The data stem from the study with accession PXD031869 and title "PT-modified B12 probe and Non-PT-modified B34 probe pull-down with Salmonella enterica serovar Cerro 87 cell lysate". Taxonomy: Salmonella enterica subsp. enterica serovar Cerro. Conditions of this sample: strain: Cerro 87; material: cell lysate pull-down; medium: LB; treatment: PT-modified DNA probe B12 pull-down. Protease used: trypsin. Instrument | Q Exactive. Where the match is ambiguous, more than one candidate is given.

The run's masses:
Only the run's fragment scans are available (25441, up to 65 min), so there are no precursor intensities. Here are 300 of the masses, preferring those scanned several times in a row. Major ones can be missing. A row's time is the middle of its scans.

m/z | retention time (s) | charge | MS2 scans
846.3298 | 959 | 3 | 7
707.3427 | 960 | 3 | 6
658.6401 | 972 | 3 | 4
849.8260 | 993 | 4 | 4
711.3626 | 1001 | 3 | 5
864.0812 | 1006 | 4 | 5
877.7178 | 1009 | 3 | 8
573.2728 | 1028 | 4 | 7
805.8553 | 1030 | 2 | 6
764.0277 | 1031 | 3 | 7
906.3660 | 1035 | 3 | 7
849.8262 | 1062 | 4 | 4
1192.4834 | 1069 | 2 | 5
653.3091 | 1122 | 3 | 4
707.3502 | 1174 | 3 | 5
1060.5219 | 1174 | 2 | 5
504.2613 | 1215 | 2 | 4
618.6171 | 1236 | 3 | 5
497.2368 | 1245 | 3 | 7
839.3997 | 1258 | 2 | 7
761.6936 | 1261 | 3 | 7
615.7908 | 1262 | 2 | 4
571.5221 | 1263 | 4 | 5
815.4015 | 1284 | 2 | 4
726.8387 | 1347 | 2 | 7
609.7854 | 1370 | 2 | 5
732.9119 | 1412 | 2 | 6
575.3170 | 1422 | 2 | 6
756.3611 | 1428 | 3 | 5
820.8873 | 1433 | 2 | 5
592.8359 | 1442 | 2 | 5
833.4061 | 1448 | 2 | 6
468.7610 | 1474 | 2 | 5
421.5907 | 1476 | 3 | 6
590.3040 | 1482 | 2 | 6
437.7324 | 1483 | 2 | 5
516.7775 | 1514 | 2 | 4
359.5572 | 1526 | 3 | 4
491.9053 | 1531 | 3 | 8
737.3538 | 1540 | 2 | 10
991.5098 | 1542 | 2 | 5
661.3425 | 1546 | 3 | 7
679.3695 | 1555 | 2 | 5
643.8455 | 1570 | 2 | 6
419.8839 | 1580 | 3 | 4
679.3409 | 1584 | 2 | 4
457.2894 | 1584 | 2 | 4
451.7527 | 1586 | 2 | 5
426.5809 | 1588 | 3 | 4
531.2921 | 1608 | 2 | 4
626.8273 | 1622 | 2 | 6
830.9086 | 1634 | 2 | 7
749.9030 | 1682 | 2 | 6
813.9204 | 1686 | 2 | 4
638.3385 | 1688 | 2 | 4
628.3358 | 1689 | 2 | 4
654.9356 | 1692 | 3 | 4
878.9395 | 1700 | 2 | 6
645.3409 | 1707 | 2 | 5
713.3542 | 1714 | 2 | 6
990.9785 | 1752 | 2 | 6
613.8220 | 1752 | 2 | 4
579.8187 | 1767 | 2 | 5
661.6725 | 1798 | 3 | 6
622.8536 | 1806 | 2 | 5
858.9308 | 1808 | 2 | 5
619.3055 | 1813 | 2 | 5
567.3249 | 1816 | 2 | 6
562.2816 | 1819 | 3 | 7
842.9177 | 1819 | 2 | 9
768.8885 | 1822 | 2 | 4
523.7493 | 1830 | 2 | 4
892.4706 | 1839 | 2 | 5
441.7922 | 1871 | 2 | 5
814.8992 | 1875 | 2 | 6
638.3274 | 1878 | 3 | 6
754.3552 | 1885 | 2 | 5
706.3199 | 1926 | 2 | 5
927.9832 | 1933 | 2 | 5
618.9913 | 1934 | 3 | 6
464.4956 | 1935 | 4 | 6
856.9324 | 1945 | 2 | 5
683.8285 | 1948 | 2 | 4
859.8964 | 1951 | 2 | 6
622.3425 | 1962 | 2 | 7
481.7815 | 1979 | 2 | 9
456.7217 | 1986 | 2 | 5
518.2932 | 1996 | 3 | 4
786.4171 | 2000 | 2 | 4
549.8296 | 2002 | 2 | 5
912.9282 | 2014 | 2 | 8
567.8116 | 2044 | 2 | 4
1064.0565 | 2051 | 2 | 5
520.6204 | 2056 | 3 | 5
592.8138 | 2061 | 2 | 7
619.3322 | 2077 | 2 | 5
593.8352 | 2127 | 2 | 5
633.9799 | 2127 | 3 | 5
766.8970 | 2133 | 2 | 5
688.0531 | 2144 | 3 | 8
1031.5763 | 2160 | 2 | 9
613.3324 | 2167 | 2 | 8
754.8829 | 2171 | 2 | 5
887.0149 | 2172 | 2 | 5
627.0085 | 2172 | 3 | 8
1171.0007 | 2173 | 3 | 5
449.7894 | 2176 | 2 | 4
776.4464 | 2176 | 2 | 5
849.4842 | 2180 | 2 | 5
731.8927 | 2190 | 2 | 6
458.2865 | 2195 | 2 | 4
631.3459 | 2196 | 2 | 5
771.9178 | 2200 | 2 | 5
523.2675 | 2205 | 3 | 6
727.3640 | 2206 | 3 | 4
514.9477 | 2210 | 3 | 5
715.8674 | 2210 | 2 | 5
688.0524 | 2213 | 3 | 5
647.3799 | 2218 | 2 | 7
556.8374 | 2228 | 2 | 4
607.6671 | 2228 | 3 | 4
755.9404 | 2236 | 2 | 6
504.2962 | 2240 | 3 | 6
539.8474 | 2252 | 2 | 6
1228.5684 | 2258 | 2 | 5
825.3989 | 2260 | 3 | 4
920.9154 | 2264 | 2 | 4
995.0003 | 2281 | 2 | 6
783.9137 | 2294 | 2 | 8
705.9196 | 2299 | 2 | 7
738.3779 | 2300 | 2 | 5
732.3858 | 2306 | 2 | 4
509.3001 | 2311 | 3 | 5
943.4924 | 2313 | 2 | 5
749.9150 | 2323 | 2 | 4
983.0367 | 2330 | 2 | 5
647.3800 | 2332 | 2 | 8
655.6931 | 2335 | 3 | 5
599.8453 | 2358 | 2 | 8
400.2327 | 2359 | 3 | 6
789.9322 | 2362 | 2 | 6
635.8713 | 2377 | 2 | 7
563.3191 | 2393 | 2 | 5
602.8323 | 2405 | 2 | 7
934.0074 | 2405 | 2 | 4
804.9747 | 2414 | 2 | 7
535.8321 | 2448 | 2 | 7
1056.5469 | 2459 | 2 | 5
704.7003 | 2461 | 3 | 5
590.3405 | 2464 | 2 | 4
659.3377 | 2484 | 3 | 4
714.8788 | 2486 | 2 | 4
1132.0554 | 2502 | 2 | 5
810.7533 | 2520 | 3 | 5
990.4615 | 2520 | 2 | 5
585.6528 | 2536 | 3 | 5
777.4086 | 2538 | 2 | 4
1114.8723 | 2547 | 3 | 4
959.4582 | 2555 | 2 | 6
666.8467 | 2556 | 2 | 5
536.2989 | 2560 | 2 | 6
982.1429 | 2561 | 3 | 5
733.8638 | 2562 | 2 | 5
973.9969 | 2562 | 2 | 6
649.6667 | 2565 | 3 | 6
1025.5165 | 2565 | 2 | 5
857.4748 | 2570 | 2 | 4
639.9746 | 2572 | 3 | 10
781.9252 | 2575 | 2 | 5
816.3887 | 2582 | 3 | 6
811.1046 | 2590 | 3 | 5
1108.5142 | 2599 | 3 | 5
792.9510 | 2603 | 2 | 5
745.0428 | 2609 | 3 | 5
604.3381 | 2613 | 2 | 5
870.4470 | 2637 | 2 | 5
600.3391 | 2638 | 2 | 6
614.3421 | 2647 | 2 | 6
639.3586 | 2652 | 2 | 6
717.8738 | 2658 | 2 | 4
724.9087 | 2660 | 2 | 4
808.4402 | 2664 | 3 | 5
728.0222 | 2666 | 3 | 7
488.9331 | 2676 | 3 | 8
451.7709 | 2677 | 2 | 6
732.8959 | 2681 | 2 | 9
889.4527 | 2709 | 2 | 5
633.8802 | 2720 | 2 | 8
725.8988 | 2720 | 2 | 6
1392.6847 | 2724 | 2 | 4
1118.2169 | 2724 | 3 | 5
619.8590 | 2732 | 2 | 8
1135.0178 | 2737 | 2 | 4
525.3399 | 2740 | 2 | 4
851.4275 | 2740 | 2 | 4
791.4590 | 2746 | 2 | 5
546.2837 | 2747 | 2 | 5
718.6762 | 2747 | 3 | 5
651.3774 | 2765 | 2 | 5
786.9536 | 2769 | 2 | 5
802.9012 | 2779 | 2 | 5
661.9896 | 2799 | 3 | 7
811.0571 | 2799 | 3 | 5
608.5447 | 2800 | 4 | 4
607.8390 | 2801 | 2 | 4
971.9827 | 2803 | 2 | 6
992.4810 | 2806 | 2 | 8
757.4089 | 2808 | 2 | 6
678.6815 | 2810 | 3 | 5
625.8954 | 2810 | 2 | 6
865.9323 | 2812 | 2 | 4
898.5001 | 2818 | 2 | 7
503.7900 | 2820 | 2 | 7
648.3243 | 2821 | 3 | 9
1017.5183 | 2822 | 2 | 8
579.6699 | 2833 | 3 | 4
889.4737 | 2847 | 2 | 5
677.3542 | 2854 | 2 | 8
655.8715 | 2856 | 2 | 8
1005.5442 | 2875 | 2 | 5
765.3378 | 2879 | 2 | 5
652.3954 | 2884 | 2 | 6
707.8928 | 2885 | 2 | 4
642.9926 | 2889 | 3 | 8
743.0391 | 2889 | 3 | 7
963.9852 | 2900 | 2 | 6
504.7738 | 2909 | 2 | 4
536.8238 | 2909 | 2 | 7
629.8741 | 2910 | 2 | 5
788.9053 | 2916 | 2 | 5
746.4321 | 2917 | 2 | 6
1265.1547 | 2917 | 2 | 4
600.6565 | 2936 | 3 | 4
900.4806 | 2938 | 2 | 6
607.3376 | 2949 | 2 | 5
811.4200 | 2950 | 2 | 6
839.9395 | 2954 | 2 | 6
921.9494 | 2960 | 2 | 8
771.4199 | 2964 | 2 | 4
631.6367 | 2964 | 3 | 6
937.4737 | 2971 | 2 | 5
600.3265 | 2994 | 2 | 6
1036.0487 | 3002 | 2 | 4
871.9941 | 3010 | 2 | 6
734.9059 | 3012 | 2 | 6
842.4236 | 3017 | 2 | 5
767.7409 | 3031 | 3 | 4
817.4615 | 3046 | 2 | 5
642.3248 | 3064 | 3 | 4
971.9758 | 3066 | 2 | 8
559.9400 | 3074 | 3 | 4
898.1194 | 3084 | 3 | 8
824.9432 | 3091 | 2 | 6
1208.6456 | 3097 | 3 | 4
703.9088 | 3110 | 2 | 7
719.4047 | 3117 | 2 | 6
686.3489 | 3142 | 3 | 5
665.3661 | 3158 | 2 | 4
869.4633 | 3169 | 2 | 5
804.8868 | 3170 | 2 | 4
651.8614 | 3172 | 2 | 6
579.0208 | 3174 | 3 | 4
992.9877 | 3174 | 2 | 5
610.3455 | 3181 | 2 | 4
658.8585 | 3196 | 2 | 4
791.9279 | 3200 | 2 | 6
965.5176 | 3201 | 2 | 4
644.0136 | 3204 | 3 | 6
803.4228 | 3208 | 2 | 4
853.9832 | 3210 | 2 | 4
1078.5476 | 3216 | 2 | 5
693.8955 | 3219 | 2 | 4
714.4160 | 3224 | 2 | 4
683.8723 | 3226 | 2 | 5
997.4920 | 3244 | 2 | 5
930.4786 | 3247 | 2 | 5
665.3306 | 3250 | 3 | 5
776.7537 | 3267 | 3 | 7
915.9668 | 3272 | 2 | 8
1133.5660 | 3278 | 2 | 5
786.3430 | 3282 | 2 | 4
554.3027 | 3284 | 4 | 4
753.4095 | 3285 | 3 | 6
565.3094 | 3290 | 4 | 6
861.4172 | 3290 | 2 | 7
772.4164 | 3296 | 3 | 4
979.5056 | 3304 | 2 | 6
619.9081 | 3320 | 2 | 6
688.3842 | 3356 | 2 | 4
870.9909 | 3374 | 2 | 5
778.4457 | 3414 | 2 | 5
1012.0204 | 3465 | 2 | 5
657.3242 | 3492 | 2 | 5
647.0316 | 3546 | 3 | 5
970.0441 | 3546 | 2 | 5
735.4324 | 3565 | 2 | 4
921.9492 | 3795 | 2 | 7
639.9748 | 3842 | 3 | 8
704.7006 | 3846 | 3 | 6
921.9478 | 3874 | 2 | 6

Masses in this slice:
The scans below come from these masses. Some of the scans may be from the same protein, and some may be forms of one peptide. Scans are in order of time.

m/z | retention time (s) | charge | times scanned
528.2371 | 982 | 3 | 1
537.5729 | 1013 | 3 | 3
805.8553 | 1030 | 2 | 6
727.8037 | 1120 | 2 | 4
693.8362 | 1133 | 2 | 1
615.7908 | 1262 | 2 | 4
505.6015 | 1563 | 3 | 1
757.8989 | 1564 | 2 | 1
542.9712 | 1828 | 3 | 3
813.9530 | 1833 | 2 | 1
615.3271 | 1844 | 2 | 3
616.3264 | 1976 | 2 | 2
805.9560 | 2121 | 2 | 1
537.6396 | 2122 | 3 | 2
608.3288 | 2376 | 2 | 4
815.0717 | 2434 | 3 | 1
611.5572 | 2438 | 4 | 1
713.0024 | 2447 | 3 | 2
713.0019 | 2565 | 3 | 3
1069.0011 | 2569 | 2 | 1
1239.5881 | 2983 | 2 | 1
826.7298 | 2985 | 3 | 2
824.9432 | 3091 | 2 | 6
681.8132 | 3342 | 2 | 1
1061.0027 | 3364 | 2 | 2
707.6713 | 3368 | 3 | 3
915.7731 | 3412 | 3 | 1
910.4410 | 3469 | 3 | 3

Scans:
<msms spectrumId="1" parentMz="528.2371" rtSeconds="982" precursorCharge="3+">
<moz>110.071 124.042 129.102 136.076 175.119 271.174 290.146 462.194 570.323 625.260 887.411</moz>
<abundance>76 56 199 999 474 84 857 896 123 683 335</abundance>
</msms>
Labelled peaks: imm(Y) at 136.076, y1 at 175.119, y2 at 290.146, y4 at 462.194, b5 at 570.323, y5 at 625.260, b8 at 887.411
Leading candidate: KELQADSDAYGDDR [0.90]

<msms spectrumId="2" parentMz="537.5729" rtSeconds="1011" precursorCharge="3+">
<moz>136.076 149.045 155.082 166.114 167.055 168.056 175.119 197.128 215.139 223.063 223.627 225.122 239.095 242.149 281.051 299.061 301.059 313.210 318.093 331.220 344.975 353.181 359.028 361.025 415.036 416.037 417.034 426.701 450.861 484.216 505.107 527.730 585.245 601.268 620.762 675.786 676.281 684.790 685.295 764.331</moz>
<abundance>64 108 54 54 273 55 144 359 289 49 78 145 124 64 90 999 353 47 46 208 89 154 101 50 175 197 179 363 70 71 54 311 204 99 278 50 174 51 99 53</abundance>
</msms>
Labelled peaks: imm(Y) at 136.076, y2^2+ at 166.114, y1 at 175.119, a2 at 215.139, y3^2+ at 223.627, b2-H2O at 225.122, internal LQ at 242.149, y2-H2O at 313.210, internal DSD at 318.093, y2 at 331.220, b3-H2O at 353.181, y7^2+ at 426.701, y8^2+ at 484.216, y9^2+ at 527.730, y10^2+ at 585.245, y5-NH3 at 601.268, y11^2+ at 620.762, y12-H2O^2+ at 675.786, y12-NH3^2+ at 676.281, y12^2+ at 684.790, y6-NH3 at 764.331
Leading candidate: ELQADSDAYGDDRR [0.99]

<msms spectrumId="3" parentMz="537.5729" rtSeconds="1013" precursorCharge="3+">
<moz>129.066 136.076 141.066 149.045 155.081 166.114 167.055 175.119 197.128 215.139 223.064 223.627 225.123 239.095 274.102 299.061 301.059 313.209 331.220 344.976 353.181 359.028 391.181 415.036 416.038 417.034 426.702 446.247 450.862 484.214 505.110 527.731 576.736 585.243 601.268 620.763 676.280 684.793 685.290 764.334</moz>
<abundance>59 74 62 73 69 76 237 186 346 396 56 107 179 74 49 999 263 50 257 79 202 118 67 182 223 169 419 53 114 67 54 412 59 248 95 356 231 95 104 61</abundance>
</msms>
The same precursor as scan 2 and at about the same time. Recurring here: scan 2's y2^2+, y3^2+, y7^2+, y8^2+, y9^2+, y10^2+, y11^2+ and y12^2+.
Labelled peaks: imm(Y) at 136.076, y2^2+ at 166.114, y1 at 175.119, a2 at 215.139, y3^2+ at 223.627, b2-H2O at 225.123, internal ADS at 274.102, y2-H2O at 313.209, y2 at 331.220, b3-H2O at 353.181, y6^2+ at 391.181, y7^2+ at 426.702, y3 at 446.247, y8^2+ at 484.214, y9^2+ at 527.731, y10-NH3^2+ at 576.736, y10^2+ at 585.243, y5-NH3 at 601.268, y11^2+ at 620.763, y12-NH3^2+ at 676.280, y12^2+ at 684.793, y12^2+ iso1 at 685.290, y6-NH3 at 764.334
Leading candidate: ELQADSDAYGDDRR [0.99]

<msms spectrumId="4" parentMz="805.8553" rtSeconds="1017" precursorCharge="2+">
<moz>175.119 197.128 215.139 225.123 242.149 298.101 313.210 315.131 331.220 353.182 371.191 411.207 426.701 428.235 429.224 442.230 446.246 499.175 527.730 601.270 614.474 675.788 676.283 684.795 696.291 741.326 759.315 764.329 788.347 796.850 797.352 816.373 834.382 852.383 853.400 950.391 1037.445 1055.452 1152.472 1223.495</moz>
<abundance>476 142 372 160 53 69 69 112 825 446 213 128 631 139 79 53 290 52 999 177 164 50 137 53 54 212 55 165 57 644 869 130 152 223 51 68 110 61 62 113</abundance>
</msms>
The same neutral mass as scan 2, in a different charge state and at about the same time. The peaks in common include scan 2's y1, y2, y7^2+, y9^2+ and y12^2+.
Labelled peaks: y1 at 175.119, a2 at 215.139, b2-H2O at 225.123, internal LQ at 242.149, y2-H2O at 313.210, internal QAD at 315.131, y2 at 331.220, b3-H2O at 353.182, b3 at 371.191, y7^2+ at 426.701, y3-H2O at 428.235, y3-NH3 at 429.224, b4 at 442.230, y3 at 446.246, y9^2+ at 527.730, y5-NH3 at 601.270, y12-H2O^2+ at 675.788, y12-NH3^2+ at 676.283, y12^2+ at 684.795, b7 at 759.315, y6-NH3 at 764.329, prec-H2O^2+ at 796.850, prec-H2O^2+ iso1 at 797.352, y7-H2O at 834.382, y8-NH3 at 950.391, y11-NH3 at 1223.495
Leading candidate: ELQADSDAYGDDRR [0.99]

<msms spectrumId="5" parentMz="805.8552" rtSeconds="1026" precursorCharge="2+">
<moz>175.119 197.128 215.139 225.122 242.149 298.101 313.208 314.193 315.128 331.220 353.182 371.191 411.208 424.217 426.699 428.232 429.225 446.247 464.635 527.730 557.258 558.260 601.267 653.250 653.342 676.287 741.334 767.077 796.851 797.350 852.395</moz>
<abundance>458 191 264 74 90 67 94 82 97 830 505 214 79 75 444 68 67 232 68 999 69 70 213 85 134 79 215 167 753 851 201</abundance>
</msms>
The same precursor as scan 4 and at about the same time. The peaks in common include that scan's b3, y1, y2, y3, y7^2+ and y9^2+.
Labelled peaks: y1 at 175.119, a2 at 215.139, b2-H2O at 225.122, internal LQ at 242.149, y2-H2O at 313.208, y2-NH3 at 314.193, internal QAD at 315.128, y2 at 331.220, b3-H2O at 353.182, b3 at 371.191, b4-H2O at 424.217, y7^2+ at 426.699, y3-H2O at 428.232, y3-NH3 at 429.225, y3 at 446.247, y9^2+ at 527.730, b5 at 557.258, y5-NH3 at 601.267, y13^2+ at 741.334, prec-H2O^2+ at 796.851, prec-H2O^2+ iso1 at 797.350, y7 at 852.395
Leading candidate: ELQADSDAYGDDRR [0.99]

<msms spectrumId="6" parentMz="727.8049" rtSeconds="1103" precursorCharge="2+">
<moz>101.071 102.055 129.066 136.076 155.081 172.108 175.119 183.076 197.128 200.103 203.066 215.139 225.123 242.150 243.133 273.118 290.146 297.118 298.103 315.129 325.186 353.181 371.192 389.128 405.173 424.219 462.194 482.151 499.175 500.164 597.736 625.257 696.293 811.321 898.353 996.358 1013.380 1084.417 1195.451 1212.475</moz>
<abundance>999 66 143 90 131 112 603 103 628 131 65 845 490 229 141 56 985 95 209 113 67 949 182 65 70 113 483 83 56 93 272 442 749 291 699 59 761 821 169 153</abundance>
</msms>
Compared with scan 1, this peptide measures about 128.09 Da lighter. The peaks in common include that scan's y1, y2, y4 and y5.
Labelled peaks: imm(Q) at 101.071, a1 at 102.055, imm(Y) at 136.076, internal QA-CO at 172.108, y1 at 175.119, internal QA at 200.103, internal DS at 203.066, a2 at 215.139, b2-H2O at 225.123, internal LQ at 242.150, b2 at 243.133, y2-NH3 at 273.118, y2 at 290.146, internal QAD at 315.129, b3-H2O at 353.181, b3 at 371.192, internal ADSD at 389.128, y3 at 405.173, b4-H2O at 424.219, y4 at 462.194, y11-H2O^2+ at 597.736, y5 at 625.257, y6 at 696.293, y7 at 811.321, y8 at 898.353, y9-NH3 at 996.358, y9 at 1013.380, y10 at 1084.417, y11-NH3 at 1195.451, y11 at 1212.475
Leading candidate: ELQADSDAYGDDR [0.99]

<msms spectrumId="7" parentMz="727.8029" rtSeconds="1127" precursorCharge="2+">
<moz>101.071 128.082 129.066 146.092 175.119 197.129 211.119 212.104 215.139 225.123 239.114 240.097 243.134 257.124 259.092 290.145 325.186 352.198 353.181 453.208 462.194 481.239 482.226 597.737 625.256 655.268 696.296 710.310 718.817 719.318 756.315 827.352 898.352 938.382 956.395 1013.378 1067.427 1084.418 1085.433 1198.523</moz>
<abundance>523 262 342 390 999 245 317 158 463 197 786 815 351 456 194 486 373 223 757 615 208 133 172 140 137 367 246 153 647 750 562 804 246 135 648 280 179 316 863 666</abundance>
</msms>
The same precursor as scan 6 and at about the same time. Shared peaks include scan 6's y1, y2, y4, y5, y6, y8, y9 and y10.
Labelled peaks: imm(Q) at 101.071, y1 at 175.119, a2 at 215.139, b2-H2O at 225.123, b2 at 243.134, y2 at 290.145, b3-H2O at 353.181, y4 at 462.194, y11-H2O^2+ at 597.737, y5 at 625.256, y6 at 696.296, y8 at 898.352, y9 at 1013.378, y10 at 1084.418
Leading candidate: ELQADSDAYGDDR [0.99]
Another precursor seems to contribute: QQIEEATSDYDR (2+), giving b2 at 257.124, y3 at 453.208, y5 at 655.268, y6 at 756.315, y7 at 827.352, y8 at 956.395, y9 at 1085.433, y10 at 1198.523

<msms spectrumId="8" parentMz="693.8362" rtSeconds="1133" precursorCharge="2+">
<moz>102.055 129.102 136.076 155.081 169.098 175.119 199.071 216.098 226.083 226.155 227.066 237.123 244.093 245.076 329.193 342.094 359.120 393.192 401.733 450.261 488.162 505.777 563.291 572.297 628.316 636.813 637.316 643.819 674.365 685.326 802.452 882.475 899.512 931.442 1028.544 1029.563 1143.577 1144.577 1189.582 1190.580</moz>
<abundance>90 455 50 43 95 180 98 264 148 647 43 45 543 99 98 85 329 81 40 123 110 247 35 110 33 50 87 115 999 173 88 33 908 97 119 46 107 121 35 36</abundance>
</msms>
Labelled peaks: imm(E) at 102.055, internal PA at 169.098, y1 at 175.119, a2 at 216.098, b2-H2O at 226.083, internal PK at 226.155, b2-NH3 at 227.066, b2 at 244.093, internal ED at 245.076, b3-NH3 at 342.094, b3 at 359.120, y3 at 393.192, y7^2+ at 401.733, y8^2+ at 450.261, b4 at 488.162, y9-H2O^2+ at 505.777, y10-H2O^2+ at 563.291, y10^2+ at 572.297, y11^2+ at 636.813, y6 at 674.365, prec-NH3^2+ at 685.326, y7 at 802.452, y8-NH3 at 882.475, y8 at 899.512, y9 at 1028.544, y10 at 1143.577, y10 iso1 at 1144.577
Leading candidate: NEDEPKPALMSR [0.99]

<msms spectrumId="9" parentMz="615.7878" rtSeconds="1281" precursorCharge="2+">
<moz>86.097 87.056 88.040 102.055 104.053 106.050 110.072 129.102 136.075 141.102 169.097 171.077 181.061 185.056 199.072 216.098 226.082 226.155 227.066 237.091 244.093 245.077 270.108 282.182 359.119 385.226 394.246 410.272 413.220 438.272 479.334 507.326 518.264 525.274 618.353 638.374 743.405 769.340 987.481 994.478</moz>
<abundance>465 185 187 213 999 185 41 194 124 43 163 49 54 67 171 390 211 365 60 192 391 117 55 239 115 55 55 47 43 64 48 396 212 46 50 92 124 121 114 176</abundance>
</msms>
Compared with scan 8, the neutral mass is about 156.10 Da lighter. Shared peaks include scan 8's b2 and b3. Moved by the same mass: scan 8's y3 to 237.091 (y2 here), y6 to 518.264 (y5 here), y8 to 743.405 (y7 here), y10 to 987.481 (y9 here).
Labelled peaks: imm(L/I) at 86.097, a1 at 87.056, y1-H2O at 88.040, imm(E) at 102.055, imm(M) at 104.053, y1 at 106.050, internal PA-CO at 141.102, internal PA at 169.097, a2 at 216.098, b2-H2O at 226.082, internal PK at 226.155, b2-NH3 at 227.066, y2 at 237.091, b2 at 244.093, internal ED at 245.077, internal PAL at 282.182, b3 at 359.119, internal PKPA at 394.246, internal KPAL at 410.272, internal PALM at 413.220, internal PKPAL at 507.326, y5 at 518.264, y7 at 743.405, y9 at 987.481, b9 at 994.478
Leading candidate: NEDEPKPALMS [0.99]

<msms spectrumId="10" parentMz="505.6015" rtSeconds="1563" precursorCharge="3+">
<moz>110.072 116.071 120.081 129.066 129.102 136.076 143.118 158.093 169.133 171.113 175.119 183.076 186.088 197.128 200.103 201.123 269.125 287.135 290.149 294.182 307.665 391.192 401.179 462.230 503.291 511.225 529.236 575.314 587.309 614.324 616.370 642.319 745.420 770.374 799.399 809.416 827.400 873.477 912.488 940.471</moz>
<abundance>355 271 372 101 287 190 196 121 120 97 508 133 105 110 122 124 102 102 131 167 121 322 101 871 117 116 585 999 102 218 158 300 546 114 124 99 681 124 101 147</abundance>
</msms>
Labelled peaks: internal GI-CO at 143.118, y1-NH3 at 158.093, internal GI at 171.113, y1 at 175.119, internal QG at 186.088, b2-NH3 at 269.125, y2-NH3 at 287.135, y3 at 391.192, b3 at 401.179, y4 at 462.230, b4-H2O at 511.225, b4 at 529.236, y5 at 575.314, a5 at 614.324, b5 at 642.319, y7 at 745.420, b6 at 770.374, b7 at 827.400, y8 at 873.477
Leading candidate: ERDQLQGILASER [0.99]

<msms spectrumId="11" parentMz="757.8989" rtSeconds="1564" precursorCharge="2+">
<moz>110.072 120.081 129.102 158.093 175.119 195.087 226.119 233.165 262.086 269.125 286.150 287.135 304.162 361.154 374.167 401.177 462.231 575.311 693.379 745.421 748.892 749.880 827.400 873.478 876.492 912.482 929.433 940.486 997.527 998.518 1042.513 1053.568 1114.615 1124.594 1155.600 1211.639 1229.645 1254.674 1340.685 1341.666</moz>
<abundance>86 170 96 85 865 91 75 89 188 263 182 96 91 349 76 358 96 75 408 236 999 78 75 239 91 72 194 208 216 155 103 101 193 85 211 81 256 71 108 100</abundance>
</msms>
Same neutral mass as scan 10, in a different charge state and at about the same time. Shared peaks include scan 10's b3, b7, y1, y4, y5, y7 and y8.
Labelled peaks: y1-NH3 at 158.093, y1 at 175.119, b2-NH3 at 269.125, b2 at 286.150, y2-NH3 at 287.135, y2 at 304.162, y3-NH3 at 374.167, b3 at 401.177, y4 at 462.231, y5 at 575.311, y12^2+ at 693.379, y7 at 745.421, prec-H2O^2+ at 748.892, b7 at 827.400, y8 at 873.478, b8 at 940.486, b9 at 1053.568, y10 at 1114.615, b10 at 1124.594, b11 at 1211.639, y11 at 1229.645, b12 at 1340.685
Leading candidate: ERDQLQGILASER [0.99]

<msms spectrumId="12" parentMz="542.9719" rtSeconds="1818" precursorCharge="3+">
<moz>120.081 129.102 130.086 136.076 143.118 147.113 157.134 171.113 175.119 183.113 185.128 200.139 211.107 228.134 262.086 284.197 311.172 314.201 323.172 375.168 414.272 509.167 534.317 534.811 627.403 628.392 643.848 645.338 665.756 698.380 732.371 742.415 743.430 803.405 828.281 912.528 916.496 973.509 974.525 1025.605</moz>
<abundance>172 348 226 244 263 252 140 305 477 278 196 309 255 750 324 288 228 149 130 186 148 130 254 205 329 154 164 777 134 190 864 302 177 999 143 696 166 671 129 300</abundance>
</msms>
Labelled peaks: y1-H2O at 129.102, y1-NH3 at 130.086, y1 at 147.113, a2 at 200.139, b2-NH3 at 211.107, b2 at 228.134, internal IGL at 284.197, y6^2+ at 314.201, internal LNM[+15.9949] at 375.168, y4 at 414.272, y12^2+ at 643.848, y7 at 742.415, y9 at 912.528, y10 at 1025.605
Leading candidate: INLNM[+15.9949]IGLDGRPAVK [0.99]

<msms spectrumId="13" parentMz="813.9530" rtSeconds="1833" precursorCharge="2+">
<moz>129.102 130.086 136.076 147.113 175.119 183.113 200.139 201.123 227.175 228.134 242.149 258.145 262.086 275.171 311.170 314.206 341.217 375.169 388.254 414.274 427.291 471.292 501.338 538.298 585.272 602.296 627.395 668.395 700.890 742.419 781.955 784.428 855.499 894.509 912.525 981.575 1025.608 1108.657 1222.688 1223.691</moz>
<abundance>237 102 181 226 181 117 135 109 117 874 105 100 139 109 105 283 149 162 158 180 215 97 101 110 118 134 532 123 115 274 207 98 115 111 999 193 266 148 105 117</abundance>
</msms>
Same neutral mass as scan 12, in a different charge state and at about the same time. Shared peaks include that scan's b2, y1, y4, y7, y9 and y10.
Labelled peaks: y1-H2O at 129.102, y1-NH3 at 130.086, y1 at 147.113, a2 at 200.139, b2 at 228.134, internal NM[+15.9949] at 262.086, b3 at 341.217, internal LNM[+15.9949] at 375.169, y4 at 414.274, b5-CH4SO at 538.298, b5-NH3 at 585.272, b5 at 602.296, y6 at 627.395, y7 at 742.419, prec-CH4SO^2+ at 781.955, y8 at 855.499, y9-H2O at 894.509, y9 at 912.525, y10 at 1025.608, y12-CH4SO at 1222.688, y12-CH4SO iso1 at 1223.691
Leading candidate: INLNM[+15.9949]IGLDGRPAVK [0.99]

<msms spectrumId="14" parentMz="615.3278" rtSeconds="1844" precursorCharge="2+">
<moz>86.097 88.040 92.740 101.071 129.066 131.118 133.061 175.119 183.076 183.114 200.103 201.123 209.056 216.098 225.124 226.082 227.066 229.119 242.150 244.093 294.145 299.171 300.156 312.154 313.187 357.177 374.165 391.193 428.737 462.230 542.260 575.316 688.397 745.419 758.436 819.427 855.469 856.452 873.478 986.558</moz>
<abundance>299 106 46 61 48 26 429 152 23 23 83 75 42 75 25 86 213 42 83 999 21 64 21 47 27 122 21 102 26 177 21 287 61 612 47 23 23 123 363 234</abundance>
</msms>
Against scan 10, this peptide measures about 285.14 Da lighter. Shared peaks include that scan's y1, y3, y4, y5, y7 and y8. Shifted by that mass: that scan's b4 to 244.093 (b2 here), b5 to 357.177 (b3 here), b7 to 542.260 (b5 here).
Labelled peaks: imm(L/I) at 86.097, a1 at 88.040, imm(Q) at 101.071, y1 at 175.119, a2 at 216.098, b2-H2O at 226.082, b2-NH3 at 227.066, internal QL at 242.150, b2 at 244.093, internal LQG at 299.171, b3 at 357.177, y3-NH3 at 374.165, y3 at 391.193, y4 at 462.230, b5 at 542.260, y5 at 575.316, y6 at 688.397, y7 at 745.419, y8-H2O at 855.469, y8-NH3 at 856.452, y8 at 873.478, y9 at 986.558
Leading candidate: DQLQGILASER [0.99]

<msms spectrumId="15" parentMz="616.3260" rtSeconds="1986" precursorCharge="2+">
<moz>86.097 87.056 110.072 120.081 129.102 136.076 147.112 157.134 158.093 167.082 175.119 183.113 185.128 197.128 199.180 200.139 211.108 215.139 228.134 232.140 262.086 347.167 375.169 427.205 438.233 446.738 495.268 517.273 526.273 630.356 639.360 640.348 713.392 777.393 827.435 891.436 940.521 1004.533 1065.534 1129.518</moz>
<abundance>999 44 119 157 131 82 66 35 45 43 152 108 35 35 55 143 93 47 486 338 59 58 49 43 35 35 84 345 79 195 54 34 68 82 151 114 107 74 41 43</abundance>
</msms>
Against scan 13, the neutral mass is about 395.25 Da lighter. The peaks in common include that scan's b2. Shifted by that mass: that scan's y6 to 232.140 (y2 here), y7 to 347.167 (y3 here), y9 to 517.273 (y5 here), y10 to 630.356 (y6 here).
Labelled peaks: imm(L/I) at 86.097, imm(N) at 87.056, y1-NH3 at 158.093, y1 at 175.119, a2 at 200.139, b2-NH3 at 211.108, b2 at 228.134, y2 at 232.140, internal NM[+15.9949] at 262.086, y3 at 347.167, internal LNM[+15.9949] at 375.169, b4-NH3 at 438.233, y5 at 517.273, y6 at 630.356, y7-CH4SO at 713.392, y7 at 777.393, y8-CH4SO at 827.435, y8 at 891.436, y9-CH4SO at 940.521
Leading candidate: INLNM[+15.9949]IGLDGR [0.99]

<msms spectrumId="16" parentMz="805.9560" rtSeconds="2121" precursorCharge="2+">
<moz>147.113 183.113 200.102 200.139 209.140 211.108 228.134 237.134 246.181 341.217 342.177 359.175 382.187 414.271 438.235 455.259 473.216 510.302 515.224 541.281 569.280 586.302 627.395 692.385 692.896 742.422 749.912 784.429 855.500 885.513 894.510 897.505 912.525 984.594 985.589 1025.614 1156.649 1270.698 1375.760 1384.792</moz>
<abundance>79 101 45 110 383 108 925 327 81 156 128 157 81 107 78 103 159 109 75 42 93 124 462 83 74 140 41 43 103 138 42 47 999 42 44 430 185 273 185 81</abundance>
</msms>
Against scan 13, the neutral mass is about 15.99 Da lighter. The peaks in common include scan 13's b3, y1, y4, y6, y7, y8, y9 and y10. Moved by the same mass: that scan's b5 to 586.302.
Labelled peaks: y1 at 147.113, a2 at 200.139, b2-NH3 at 211.108, b2 at 228.134, y2 at 246.181, b3 at 341.217, internal NLN at 342.177, internal LNM at 359.175, y4 at 414.271, b4-NH3 at 438.235, b4 at 455.259, internal NLNM at 473.216, b5-NH3 at 569.280, b5 at 586.302, y6 at 627.395, y13^2+ at 692.385, y7 at 742.422, y8 at 855.500, y9-H2O at 894.510, y9 at 912.525, y10 at 1025.614, y11 at 1156.649, y12 at 1270.698
Leading candidate: INLNMIGLDGRPAVK [0.99]

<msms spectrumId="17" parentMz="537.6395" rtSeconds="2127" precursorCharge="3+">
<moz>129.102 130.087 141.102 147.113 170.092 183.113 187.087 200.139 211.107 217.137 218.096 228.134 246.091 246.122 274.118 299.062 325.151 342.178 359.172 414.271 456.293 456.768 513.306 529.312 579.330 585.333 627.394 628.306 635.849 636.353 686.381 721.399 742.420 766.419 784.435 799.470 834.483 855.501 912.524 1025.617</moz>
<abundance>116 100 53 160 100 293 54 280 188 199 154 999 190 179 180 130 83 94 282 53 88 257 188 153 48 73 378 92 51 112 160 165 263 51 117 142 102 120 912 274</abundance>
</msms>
Same neutral mass as scan 16, in a different charge state and at about the same time. The peaks in common include that scan's b2, y1, y4, y6, y7, y8, y9 and y10.
Labelled peaks: y1-H2O at 129.102, y1-NH3 at 130.087, y1 at 147.113, a2 at 200.139, b2-NH3 at 211.107, internal NM-CO at 218.096, b2 at 228.134, internal NM at 246.091, internal NLN at 342.178, internal LNM at 359.172, y4 at 414.271, y9^2+ at 456.768, y10^2+ at 513.306, y6 at 627.394, y12^2+ at 635.849, y7 at 742.420, y8 at 855.501, y9 at 912.524, y10 at 1025.617
Leading candidate: INLNMIGLDGRPAVK [0.99]

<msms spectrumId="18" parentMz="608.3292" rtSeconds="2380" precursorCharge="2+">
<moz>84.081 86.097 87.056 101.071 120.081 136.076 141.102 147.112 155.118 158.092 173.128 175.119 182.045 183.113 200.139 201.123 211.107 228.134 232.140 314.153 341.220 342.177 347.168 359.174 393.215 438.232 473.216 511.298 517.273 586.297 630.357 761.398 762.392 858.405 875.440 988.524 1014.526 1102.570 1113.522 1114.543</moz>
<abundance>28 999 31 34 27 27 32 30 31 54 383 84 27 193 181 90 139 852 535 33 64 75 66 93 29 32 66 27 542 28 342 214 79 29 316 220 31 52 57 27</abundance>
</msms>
Against scan 15, this peptide measures about 15.99 Da lighter. Recurring here: scan 15's b2, y1, y2, y3, y5 and y6. Shifted by that mass: scan 15's y7 to 761.398, y8 to 875.440.
Labelled peaks: imm(L/I) at 86.097, imm(N) at 87.056, y1-NH3 at 158.092, y1 at 175.119, a2 at 200.139, b2-NH3 at 211.107, b2 at 228.134, y2 at 232.140, b3 at 341.220, internal NLN at 342.177, y3 at 347.168, internal LNM at 359.174, internal NLNM at 473.216, y5 at 517.273, b5 at 586.297, y6 at 630.357, y7 at 761.398, y8 at 875.440, y9 at 988.524, y10 at 1102.570
Leading candidate: INLNMIGLDGR [0.99]

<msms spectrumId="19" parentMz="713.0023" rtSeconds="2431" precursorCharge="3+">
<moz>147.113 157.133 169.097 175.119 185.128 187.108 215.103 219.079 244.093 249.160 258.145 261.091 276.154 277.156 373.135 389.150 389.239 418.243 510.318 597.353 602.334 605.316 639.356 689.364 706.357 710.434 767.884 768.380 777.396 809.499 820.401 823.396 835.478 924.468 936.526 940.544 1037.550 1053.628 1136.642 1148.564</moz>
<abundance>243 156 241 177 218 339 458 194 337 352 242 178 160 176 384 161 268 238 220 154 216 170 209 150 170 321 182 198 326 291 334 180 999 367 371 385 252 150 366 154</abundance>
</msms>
Labelled peaks: y1 at 147.113, a2 at 187.108, b2 at 215.103, y2-H2O at 258.145, y2 at 276.154, internal MEQ at 389.150, y3 at 389.239, y5 at 605.316, y6 at 706.357, y13^2+ at 767.884, y13^2+ iso1 at 768.380, y7 at 777.396, y14-NH3^2+ at 823.396, y8 at 924.468, y9 at 1037.550
Leading candidate: VDMEQVM[+15.9949]NHLFATTDLEK [0.95]
Another precursor seems to contribute: IATTNSGELLSLTPVEHVVR (3+), giving y1 at 175.119, b2 at 185.128, y5 at 639.356, y7 at 835.478, y8 at 936.526, y10 at 1136.642

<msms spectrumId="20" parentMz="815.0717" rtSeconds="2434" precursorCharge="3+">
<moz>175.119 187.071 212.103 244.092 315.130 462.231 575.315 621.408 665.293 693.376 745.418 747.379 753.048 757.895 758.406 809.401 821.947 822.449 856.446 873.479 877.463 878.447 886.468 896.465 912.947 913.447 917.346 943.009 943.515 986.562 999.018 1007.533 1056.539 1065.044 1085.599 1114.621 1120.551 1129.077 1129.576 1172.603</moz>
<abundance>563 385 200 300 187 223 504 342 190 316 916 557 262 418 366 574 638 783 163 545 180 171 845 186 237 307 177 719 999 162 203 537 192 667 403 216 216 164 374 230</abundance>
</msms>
Compared with scan 11, the neutral mass is about 928.41 Da heavier. The peaks in common include scan 11's y1, y4, y5, y7, y8, y10 and y12^2+.
Labelled peaks: y1 at 175.119, b2 at 187.071, internal QD at 244.092, b3 at 315.130, y4 at 462.231, y5 at 575.315, b11^2+ at 665.293, y12^2+ at 693.376, y7 at 745.418, y19^3+ at 753.048, y13^2+ at 757.895, prec-NH3^3+ at 809.401, y14^2+ at 821.947, y14^2+ iso1 at 822.449, y8-NH3 at 856.446, y8 at 873.479, y15-H2O^2+ at 877.463, y15^2+ at 886.468, y16^2+ at 943.009, y16^2+ iso1 at 943.515, y9 at 986.562, y17-NH3^2+ at 999.018, y17^2+ at 1007.533, y18-NH3^2+ at 1056.539, y18^2+ at 1065.044, y10 at 1114.621, y19-NH3^2+ at 1120.551, y19^2+ at 1129.077, y19^2+ iso1 at 1129.576
Leading candidate: GEQDELEKERDQLQGILASER [0.99]

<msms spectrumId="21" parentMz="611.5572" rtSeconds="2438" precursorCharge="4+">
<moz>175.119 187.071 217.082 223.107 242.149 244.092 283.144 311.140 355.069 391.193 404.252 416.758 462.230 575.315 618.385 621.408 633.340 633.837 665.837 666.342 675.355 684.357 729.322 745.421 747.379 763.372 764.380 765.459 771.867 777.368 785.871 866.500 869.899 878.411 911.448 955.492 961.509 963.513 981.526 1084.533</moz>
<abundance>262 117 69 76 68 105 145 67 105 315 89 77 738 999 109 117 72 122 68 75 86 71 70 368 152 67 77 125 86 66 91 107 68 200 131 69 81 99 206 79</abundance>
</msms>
The same neutral mass as scan 20, at another charge and at about the same time. The peaks in common include that scan's b2, y1, y4, y5 and y7.
Labelled peaks: y1 at 175.119, b2 at 187.071, internal SE at 217.082, y4-NH3^2+ at 223.107, internal QL at 242.149, internal QD at 244.092, y3 at 391.193, y4 at 462.230, y5 at 575.315, b12^2+ at 729.322, y7 at 745.421, b13^2+ at 785.871, b15-NH3^2+ at 869.899, b15^2+ at 878.411
Leading candidate: GEQDELEKERDQLQGILASER [0.90]

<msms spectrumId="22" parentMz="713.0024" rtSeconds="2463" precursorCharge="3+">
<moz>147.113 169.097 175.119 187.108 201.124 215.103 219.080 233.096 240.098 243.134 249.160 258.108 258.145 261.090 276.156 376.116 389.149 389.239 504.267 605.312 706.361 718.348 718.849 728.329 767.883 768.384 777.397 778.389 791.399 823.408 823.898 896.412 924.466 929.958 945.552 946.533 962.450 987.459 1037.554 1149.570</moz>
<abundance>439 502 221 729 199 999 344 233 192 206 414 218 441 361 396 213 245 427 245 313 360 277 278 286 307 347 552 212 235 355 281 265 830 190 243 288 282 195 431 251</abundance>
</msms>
Same precursor as scan 19. The peaks in common include that scan's y2, y3, y5, y6, y7, y8, y9 and y13^2+.
Labelled peaks: y1 at 147.113, a2 at 187.108, b2 at 215.103, internal ME-CO at 233.096, internal EQ-H2O at 240.098, internal LE at 243.134, internal EQ at 258.108, y2-H2O at 258.145, internal ME at 261.090, y2 at 276.156, internal DME at 376.116, internal MEQ at 389.149, y3 at 389.239, y4 at 504.267, y5 at 605.312, y6 at 706.361, y12^2+ at 718.348, y12^2+ iso1 at 718.849, y13^2+ at 767.883, y13^2+ iso1 at 768.384, y7 at 777.397, y8 at 924.466, y9 at 1037.554
Leading candidate: VDMEQVM[+15.9949]NHLFATTDLEK [0.99]

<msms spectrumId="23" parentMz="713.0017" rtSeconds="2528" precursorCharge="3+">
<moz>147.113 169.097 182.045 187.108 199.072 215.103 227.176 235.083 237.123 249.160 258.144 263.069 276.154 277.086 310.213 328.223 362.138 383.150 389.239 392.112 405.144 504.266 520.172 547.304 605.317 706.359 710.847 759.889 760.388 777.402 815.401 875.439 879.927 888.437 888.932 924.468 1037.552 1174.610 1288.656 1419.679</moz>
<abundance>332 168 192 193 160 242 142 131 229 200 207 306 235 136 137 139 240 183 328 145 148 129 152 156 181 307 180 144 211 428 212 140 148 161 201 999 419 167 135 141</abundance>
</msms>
The same precursor as scan 19, but 2 min later. A modification may sit on another residue here, which would move the fragments between the two sites. The peaks in common include that scan's y1, y2, y3, y5, y6, y7, y8 and y9.
Labelled peaks: y1 at 147.113, a2 at 187.108, b2 at 215.103, y2-H2O at 258.144, internal DM[+15.9949] at 263.069, y2 at 276.154, internal M[+15.9949]E at 277.086, b3 at 362.138, internal MNH at 383.150, y3 at 389.239, internal DM[+15.9949]E at 392.112, internal M[+15.9949]EQ at 405.144, y4 at 504.266, internal DM[+15.9949]EQ at 520.172, y5 at 605.317, y6 at 706.359, y13^2+ at 759.889, y13^2+ iso1 at 760.388, y7 at 777.402, y14-NH3^2+ at 815.401, y15-NH3^2+ at 879.927, y15^2+ at 888.437, y15^2+ iso1 at 888.932, y8 at 924.468, y9 at 1037.552, y10 at 1174.610, y11 at 1288.656
Leading candidate: VDM[+15.9949]EQVMNHLFATTDLEK [0.99]

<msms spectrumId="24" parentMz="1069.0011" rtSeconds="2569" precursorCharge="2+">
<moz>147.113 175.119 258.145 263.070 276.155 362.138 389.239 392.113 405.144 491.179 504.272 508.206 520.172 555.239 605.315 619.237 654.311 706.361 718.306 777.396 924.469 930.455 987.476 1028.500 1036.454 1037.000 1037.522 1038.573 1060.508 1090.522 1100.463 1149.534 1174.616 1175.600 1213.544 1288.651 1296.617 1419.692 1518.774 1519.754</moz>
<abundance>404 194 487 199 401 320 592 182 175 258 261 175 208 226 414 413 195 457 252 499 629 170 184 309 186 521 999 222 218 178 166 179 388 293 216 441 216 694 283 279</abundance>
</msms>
Same neutral mass as scan 22, in a different charge state, but 2 min later. A modification may sit on another residue here, which would move the fragments between the two sites. Recurring here: scan 22's y1, y2, y3, y4, y5, y6, y7 and y8.
Labelled peaks: y1 at 147.113, y2-H2O at 258.145, internal DM[+15.9949] at 263.070, y2 at 276.155, b3 at 362.138, y3 at 389.239, internal DM[+15.9949]E at 392.113, internal M[+15.9949]EQ at 405.144, b4 at 491.179, y4 at 504.272, internal DM[+15.9949]EQ at 520.172, b5-CH4SO at 555.239, y5 at 605.315, b5 at 619.237, b6-CH4SO at 654.311, y6 at 706.361, b6 at 718.306, y7 at 777.396, y8 at 924.469, b9-CH4SO at 1036.454, prec-CH4SO^2+ at 1037.000, b9 at 1100.463, b10-CH4SO at 1149.534, y10 at 1174.616, b10 at 1213.544, y11 at 1288.651, y12 at 1419.692, y13 at 1518.774
Leading candidate: VDM[+15.9949]EQVMNHLFATTDLEK [0.99]

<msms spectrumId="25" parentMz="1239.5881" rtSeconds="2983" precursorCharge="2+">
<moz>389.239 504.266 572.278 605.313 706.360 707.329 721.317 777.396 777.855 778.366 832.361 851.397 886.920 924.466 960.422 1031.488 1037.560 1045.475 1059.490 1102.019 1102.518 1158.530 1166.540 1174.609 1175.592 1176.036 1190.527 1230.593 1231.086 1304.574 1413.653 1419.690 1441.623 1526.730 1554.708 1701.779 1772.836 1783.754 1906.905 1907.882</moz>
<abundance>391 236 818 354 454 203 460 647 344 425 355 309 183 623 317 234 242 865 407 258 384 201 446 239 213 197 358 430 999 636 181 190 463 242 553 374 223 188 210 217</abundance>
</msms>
Relative to scan 24, this peptide measures about 341.17 Da heavier. Recurring here: that scan's y3, y4, y5, y6, y7, y8, y10 and y12. Moved by the same mass: that scan's b4 to 832.361 (b7 here), b5 to 960.422 (b8 here), b6 to 1059.490 (b9 here), b9 to 1441.623 (b12 here), b10 to 1554.708 (b13 here).
Labelled peaks: y3 at 389.239, y4 at 504.266, b5 at 572.278, y5 at 605.313, y6 at 706.360, b12^2+ at 721.317, y7 at 777.396, b13^2+ at 777.855, b7 at 832.361, b14^2+ at 851.397, b15^2+ at 886.920, y8 at 924.466, b8 at 960.422, a9 at 1031.488, y9 at 1037.560, b18^2+ at 1045.475, b9 at 1059.490, b19^2+ at 1102.019, b19^2+ iso1 at 1102.518, b20^2+ at 1166.540, y10 at 1174.609, b10 at 1190.527, prec-H2O^2+ at 1230.593, prec-NH3^2+ at 1231.086, b11 at 1304.574, y12 at 1419.690, b12 at 1441.623, b13 at 1554.708, b14 at 1701.779, b15 at 1772.836, y16 at 1906.905
Leading candidate: SNRVDMEQVMNHLFATTDLEK [0.99]

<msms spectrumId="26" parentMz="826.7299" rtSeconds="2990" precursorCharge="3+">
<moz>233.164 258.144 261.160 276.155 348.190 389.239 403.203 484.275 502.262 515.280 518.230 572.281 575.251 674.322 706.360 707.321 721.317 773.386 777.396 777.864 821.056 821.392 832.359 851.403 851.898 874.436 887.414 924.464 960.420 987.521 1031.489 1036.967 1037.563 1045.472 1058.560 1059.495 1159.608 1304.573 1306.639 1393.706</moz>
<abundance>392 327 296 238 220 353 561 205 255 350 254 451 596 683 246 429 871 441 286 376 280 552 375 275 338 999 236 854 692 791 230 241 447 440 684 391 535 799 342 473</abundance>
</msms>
Same neutral mass as scan 25, at another charge and at about the same time. Shared peaks include scan 25's b12^2+, b13^2+, b14^2+, b18^2+, y3, y6, y7 and y8.
Labelled peaks: y2-H2O at 258.144, y2 at 276.155, y3 at 389.239, b5 at 572.281, y6 at 706.360, b12^2+ at 721.317, y7 at 777.396, b13^2+ at 777.864, prec-NH3^3+ at 821.056, prec-NH3^3+ iso1 at 821.392, b7 at 832.359, b14^2+ at 851.403, b14^2+ iso1 at 851.898, y8 at 924.464, b8 at 960.420, a9 at 1031.489, b18-NH3^2+ at 1036.967, b18^2+ at 1045.472, b9 at 1059.495, b11 at 1304.573
Leading candidate: SNRVDMEQVMNHLFATTDLEK [0.99]
Another precursor seems to contribute: IFSFTALTVVGDGNGR (2+), giving b2 at 261.160, b3 at 348.190, y4 at 403.203, y5 at 518.230, y6 at 575.251, y7 at 674.322, y8 at 773.386, y9 at 874.436, y10 at 987.521, y11 at 1058.560, y12 at 1159.608, y14 at 1393.706

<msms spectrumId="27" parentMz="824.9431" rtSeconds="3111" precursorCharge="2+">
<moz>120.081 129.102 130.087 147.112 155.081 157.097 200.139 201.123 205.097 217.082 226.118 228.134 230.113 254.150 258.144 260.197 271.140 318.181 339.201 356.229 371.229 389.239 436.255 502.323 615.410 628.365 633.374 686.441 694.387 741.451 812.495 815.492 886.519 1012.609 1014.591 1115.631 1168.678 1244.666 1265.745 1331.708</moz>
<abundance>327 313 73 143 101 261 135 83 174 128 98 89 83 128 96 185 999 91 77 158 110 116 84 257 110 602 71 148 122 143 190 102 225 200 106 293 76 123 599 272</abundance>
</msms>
Labelled peaks: imm(F) at 120.081, y1-H2O at 129.102, y1-NH3 at 130.087, y1 at 147.112, b2 at 205.097, internal GIS at 258.144, y2 at 260.197, b3 at 318.181, y3-H2O at 371.229, y3 at 389.239, y4 at 502.323, y5 at 615.410, y6 at 686.441, y7 at 815.492, y8 at 886.519, y9 at 1014.591, y10 at 1115.631, y11 at 1244.666, y12 at 1331.708
Leading candidate: FGISETQAEAILELK [0.99]
Another precursor seems to contribute: GVNLPGVSIALPALAEK (2+), giving b2 at 157.097, b3 at 271.140, y6 at 628.365, y7 at 741.451, y10 at 1012.609, y13 at 1265.745

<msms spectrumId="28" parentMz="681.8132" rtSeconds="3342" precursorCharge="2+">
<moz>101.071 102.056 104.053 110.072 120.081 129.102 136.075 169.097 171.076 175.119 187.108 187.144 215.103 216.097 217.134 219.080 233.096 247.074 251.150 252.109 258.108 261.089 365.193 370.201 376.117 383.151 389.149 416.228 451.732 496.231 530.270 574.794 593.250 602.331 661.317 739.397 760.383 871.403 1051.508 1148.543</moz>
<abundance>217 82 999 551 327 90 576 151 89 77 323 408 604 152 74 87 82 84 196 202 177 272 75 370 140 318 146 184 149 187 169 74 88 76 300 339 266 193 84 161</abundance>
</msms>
Labelled peaks: imm(Q) at 101.071, imm(E) at 102.056, imm(M) at 104.053, imm(H) at 110.072, imm(F) at 120.081, a2 at 187.108, b2 at 215.103, internal DM-CO at 219.080, internal ME-CO at 233.096, internal DM at 247.074, internal HL at 251.150, internal NH at 252.109, internal EQ at 258.108, internal ME at 261.089, internal NHL at 365.193, internal DME at 376.117, internal MNH at 383.151, internal MEQ at 389.149, y3 at 416.228, internal MNHL at 496.231, y4 at 530.270, y5 at 661.317, y6 at 760.383, y7-NH3 at 871.403, y9 at 1148.543
Leading candidate: VDMEQVMNHLF [0.99]

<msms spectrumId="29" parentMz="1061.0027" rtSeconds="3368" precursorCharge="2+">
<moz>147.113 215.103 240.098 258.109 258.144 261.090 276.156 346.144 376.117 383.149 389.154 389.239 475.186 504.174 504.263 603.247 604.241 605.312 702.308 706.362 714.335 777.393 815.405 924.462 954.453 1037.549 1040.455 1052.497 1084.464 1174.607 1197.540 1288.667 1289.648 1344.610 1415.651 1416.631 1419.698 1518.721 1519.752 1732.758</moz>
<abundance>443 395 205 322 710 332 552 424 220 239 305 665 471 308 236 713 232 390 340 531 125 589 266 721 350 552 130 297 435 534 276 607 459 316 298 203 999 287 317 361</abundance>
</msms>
Relative to scan 23, the neutral mass is about 15.99 Da lighter. The peaks in common include that scan's y4, y5, y6, y7, y8, y9, y10 and y11. Moved by the same mass: scan 23's b3 to 346.144.
Labelled peaks: y1 at 147.113, b2 at 215.103, internal EQ-H2O at 240.098, internal EQ at 258.109, y2-H2O at 258.144, internal ME at 261.090, y2 at 276.156, b3 at 346.144, internal DME at 376.117, internal MNH at 383.149, y3 at 389.239, b4 at 475.186, internal DMEQ at 504.174, y4 at 504.263, b5 at 603.247, y5 at 605.312, b6 at 702.308, y6 at 706.362, y7 at 777.393, y14-NH3^2+ at 815.405, y8 at 924.462, y9 at 1037.549, prec-NH3^2+ at 1052.497, b9 at 1084.464, y10 at 1174.607, b10 at 1197.540, y11 at 1288.667, b11 at 1344.610, b12 at 1415.651, y12 at 1419.698, b15 at 1732.758
Leading candidate: VDMEQVMNHLFATTDLEK [0.99]

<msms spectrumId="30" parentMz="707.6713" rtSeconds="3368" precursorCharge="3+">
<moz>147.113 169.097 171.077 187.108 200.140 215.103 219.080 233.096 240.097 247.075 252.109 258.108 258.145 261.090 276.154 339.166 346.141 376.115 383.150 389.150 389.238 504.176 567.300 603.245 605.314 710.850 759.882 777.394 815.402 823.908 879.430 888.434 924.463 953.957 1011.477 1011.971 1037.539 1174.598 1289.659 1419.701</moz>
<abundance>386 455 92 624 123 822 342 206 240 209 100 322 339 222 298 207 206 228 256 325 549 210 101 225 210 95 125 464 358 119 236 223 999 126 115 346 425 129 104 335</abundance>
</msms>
Same neutral mass as scan 29, in a different charge state and at about the same time. The peaks in common include scan 29's y2, y3, y5, y7, y8, y9, y10 and y12.
Labelled peaks: y1 at 147.113, a2 at 187.108, b2 at 215.103, internal DM-CO at 219.080, internal ME-CO at 233.096, internal EQ-H2O at 240.097, internal DM at 247.075, internal NH at 252.109, internal EQ at 258.108, y2-H2O at 258.145, internal ME at 261.090, y2 at 276.154, b3 at 346.141, internal DME at 376.115, internal MNH at 383.150, internal MEQ at 389.150, y3 at 389.238, internal DMEQ at 504.176, b5 at 603.245, y5 at 605.314, y13^2+ at 759.882, y7 at 777.394, y14-NH3^2+ at 815.402, y14^2+ at 823.908, y15-H2O^2+ at 879.430, y15^2+ at 888.434, y8 at 924.463, y16^2+ at 953.957, y17^2+ at 1011.477, y9 at 1037.539, y10 at 1174.598, y12 at 1419.701
Leading candidate: VDMEQVMNHLFATTDLEK [0.99]

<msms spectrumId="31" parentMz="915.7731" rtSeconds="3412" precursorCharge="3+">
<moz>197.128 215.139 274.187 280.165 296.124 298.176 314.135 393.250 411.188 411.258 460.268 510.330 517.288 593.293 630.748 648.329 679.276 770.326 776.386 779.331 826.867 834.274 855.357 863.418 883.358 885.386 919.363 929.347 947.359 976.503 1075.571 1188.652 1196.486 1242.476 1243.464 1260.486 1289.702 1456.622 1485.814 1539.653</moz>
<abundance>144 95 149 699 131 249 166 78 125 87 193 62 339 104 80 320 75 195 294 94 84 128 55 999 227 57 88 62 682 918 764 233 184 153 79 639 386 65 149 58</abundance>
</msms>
Labelled peaks: internal PV at 197.128, internal TI at 215.139, y2 at 274.187, internal LPS-H2O at 280.165, internal PSE-H2O at 296.124, internal LPS at 298.176, internal PSE at 314.135, internal PSEP at 411.188, internal PVTI at 411.258, y3 at 460.268, internal PVTIV at 510.330, y4 at 517.288, b11^2+ at 630.748, y5 at 648.329, b12^2+ at 679.276, b14-H2O^2+ at 770.326, y6 at 776.386, b14^2+ at 779.331, b15-H2O^2+ at 826.867, b7 at 834.274, y7 at 863.418, b8-CH4SO at 883.358, a8 at 919.363, b8-H2O at 929.347, b8 at 947.359, y8 at 976.503, y9 at 1075.571, y10 at 1188.652, b11-CH4SO at 1196.486, b11-H2O at 1242.476, b11 at 1260.486, y11 at 1289.702, y13 at 1485.814, b14-H2O at 1539.653
Leading candidate: AM[+15.9949]SEHDM[+15.9949]LPSEPVTIVLSQMGWVR [0.98]

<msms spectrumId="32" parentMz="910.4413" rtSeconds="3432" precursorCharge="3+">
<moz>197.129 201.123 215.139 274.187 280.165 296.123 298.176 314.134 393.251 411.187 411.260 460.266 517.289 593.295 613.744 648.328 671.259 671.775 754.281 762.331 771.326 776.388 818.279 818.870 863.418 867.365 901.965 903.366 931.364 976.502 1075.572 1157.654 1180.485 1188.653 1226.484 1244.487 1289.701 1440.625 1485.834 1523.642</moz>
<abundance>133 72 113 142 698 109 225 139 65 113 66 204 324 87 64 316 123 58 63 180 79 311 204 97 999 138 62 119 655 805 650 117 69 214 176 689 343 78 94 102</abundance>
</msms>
Against scan 31, this peptide measures about 16.00 Da lighter. Recurring here: scan 31's y5, y6, y7, y8, y9, y10, y11 and y13. Moved by the same mass, divided by the ion's charge: that scan's b7 to 818.279, b8 to 931.364, b11 to 1244.487, b14^2+ to 771.326.
Labelled peaks: internal PV at 197.129, internal VT at 201.123, internal TI at 215.139, y2 at 274.187, internal LPS-H2O at 280.165, internal PSE-H2O at 296.123, internal LPS at 298.176, internal PSE at 314.134, internal PSEP at 411.187, internal PVTI at 411.260, y3 at 460.266, y4 at 517.289, b11-H2O^2+ at 613.744, y5 at 648.328, b7-CH4SO at 754.281, b14-H2O^2+ at 762.331, b14^2+ at 771.326, y6 at 776.388, b7 at 818.279, b15-H2O^2+ at 818.870, y7 at 863.418, b8-CH4SO at 867.365, a8 at 903.366, b8 at 931.364, y8 at 976.502, y9 at 1075.572, b11-CH4SO at 1180.485, y10 at 1188.653, b11-H2O at 1226.484, b11 at 1244.487, y11 at 1289.701, y13 at 1485.834, b14-H2O at 1523.642
Leading candidate: AMSEHDM[+15.9949]LPSEPVTIVLSQMGWVR [0.60]; or AM[+15.9949]SEHDMLPSEPVTIVLSQMGWVR [0.40]
The peaks do not settle the modification site.

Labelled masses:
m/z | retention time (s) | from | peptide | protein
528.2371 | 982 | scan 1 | KELQADSDAYGDDR | parC
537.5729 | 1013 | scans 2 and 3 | ELQADSDAYGDDRR | parC
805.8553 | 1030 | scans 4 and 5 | ELQADSDAYGDDRR | parC
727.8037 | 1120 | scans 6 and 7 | ELQADSDAYGDDR | parC
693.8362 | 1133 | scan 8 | NEDEPKPALMSR | parC
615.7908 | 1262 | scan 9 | NEDEPKPALMS | parC
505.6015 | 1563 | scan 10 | ERDQLQGILASER | parC
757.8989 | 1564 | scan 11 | ERDQLQGILASER | parC
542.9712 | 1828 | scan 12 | INLNM[+15.9949]IGLDGRPAVK | parC
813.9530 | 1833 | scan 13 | INLNM[+15.9949]IGLDGRPAVK | parC
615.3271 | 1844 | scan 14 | DQLQGILASER | parC
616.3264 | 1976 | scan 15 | INLNM[+15.9949]IGLDGR | parC
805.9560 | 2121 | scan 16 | INLNMIGLDGRPAVK | parC
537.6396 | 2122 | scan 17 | INLNMIGLDGRPAVK | parC
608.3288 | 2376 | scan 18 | INLNMIGLDGR | parC
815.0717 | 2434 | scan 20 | GEQDELEKERDQLQGILASER | parC
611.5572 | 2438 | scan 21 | GEQDELEKERDQLQGILASER | parC
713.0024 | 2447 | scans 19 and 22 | VDMEQVM[+15.9949]NHLFATTDLEK | parC
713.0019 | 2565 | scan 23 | VDM[+15.9949]EQVMNHLFATTDLEK | parC
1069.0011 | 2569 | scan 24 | VDM[+15.9949]EQVMNHLFATTDLEK | parC
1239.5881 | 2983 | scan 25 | SNRVDMEQVMNHLFATTDLEK | parC
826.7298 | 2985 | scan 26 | SNRVDMEQVMNHLFATTDLEK | parC
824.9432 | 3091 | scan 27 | FGISETQAEAILELK | parC
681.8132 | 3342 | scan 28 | VDMEQVMNHLF | parC
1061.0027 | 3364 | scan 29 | VDMEQVMNHLFATTDLEK | parC
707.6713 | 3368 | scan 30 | VDMEQVMNHLFATTDLEK | parC
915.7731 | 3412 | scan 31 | AM[+15.9949]SEHDM[+15.9949]LPSEPVTIVLSQMGWVR | parC
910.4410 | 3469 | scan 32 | AMSEHDM[+15.9949]LPSEPVTIVLSQMGWVR (site uncertain) | parC

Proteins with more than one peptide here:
- Scans 1, 2, 3, 4, 5, 6, 7, 8, 9, 10, 11, 12, 13, 14, 15, 16, 17, 18, 19, 20, 21, 22, 23, 24, 25, 26, 27, 28, 29, 30, 31 and 32: 15 peptides of DNA topoisomerase 4 subunit A (parC, A0A2T9QBA7). These scans cover residues 303-323, 327-341, 395-421, 435-455, 463-477 and 488-511 of its 752 residues.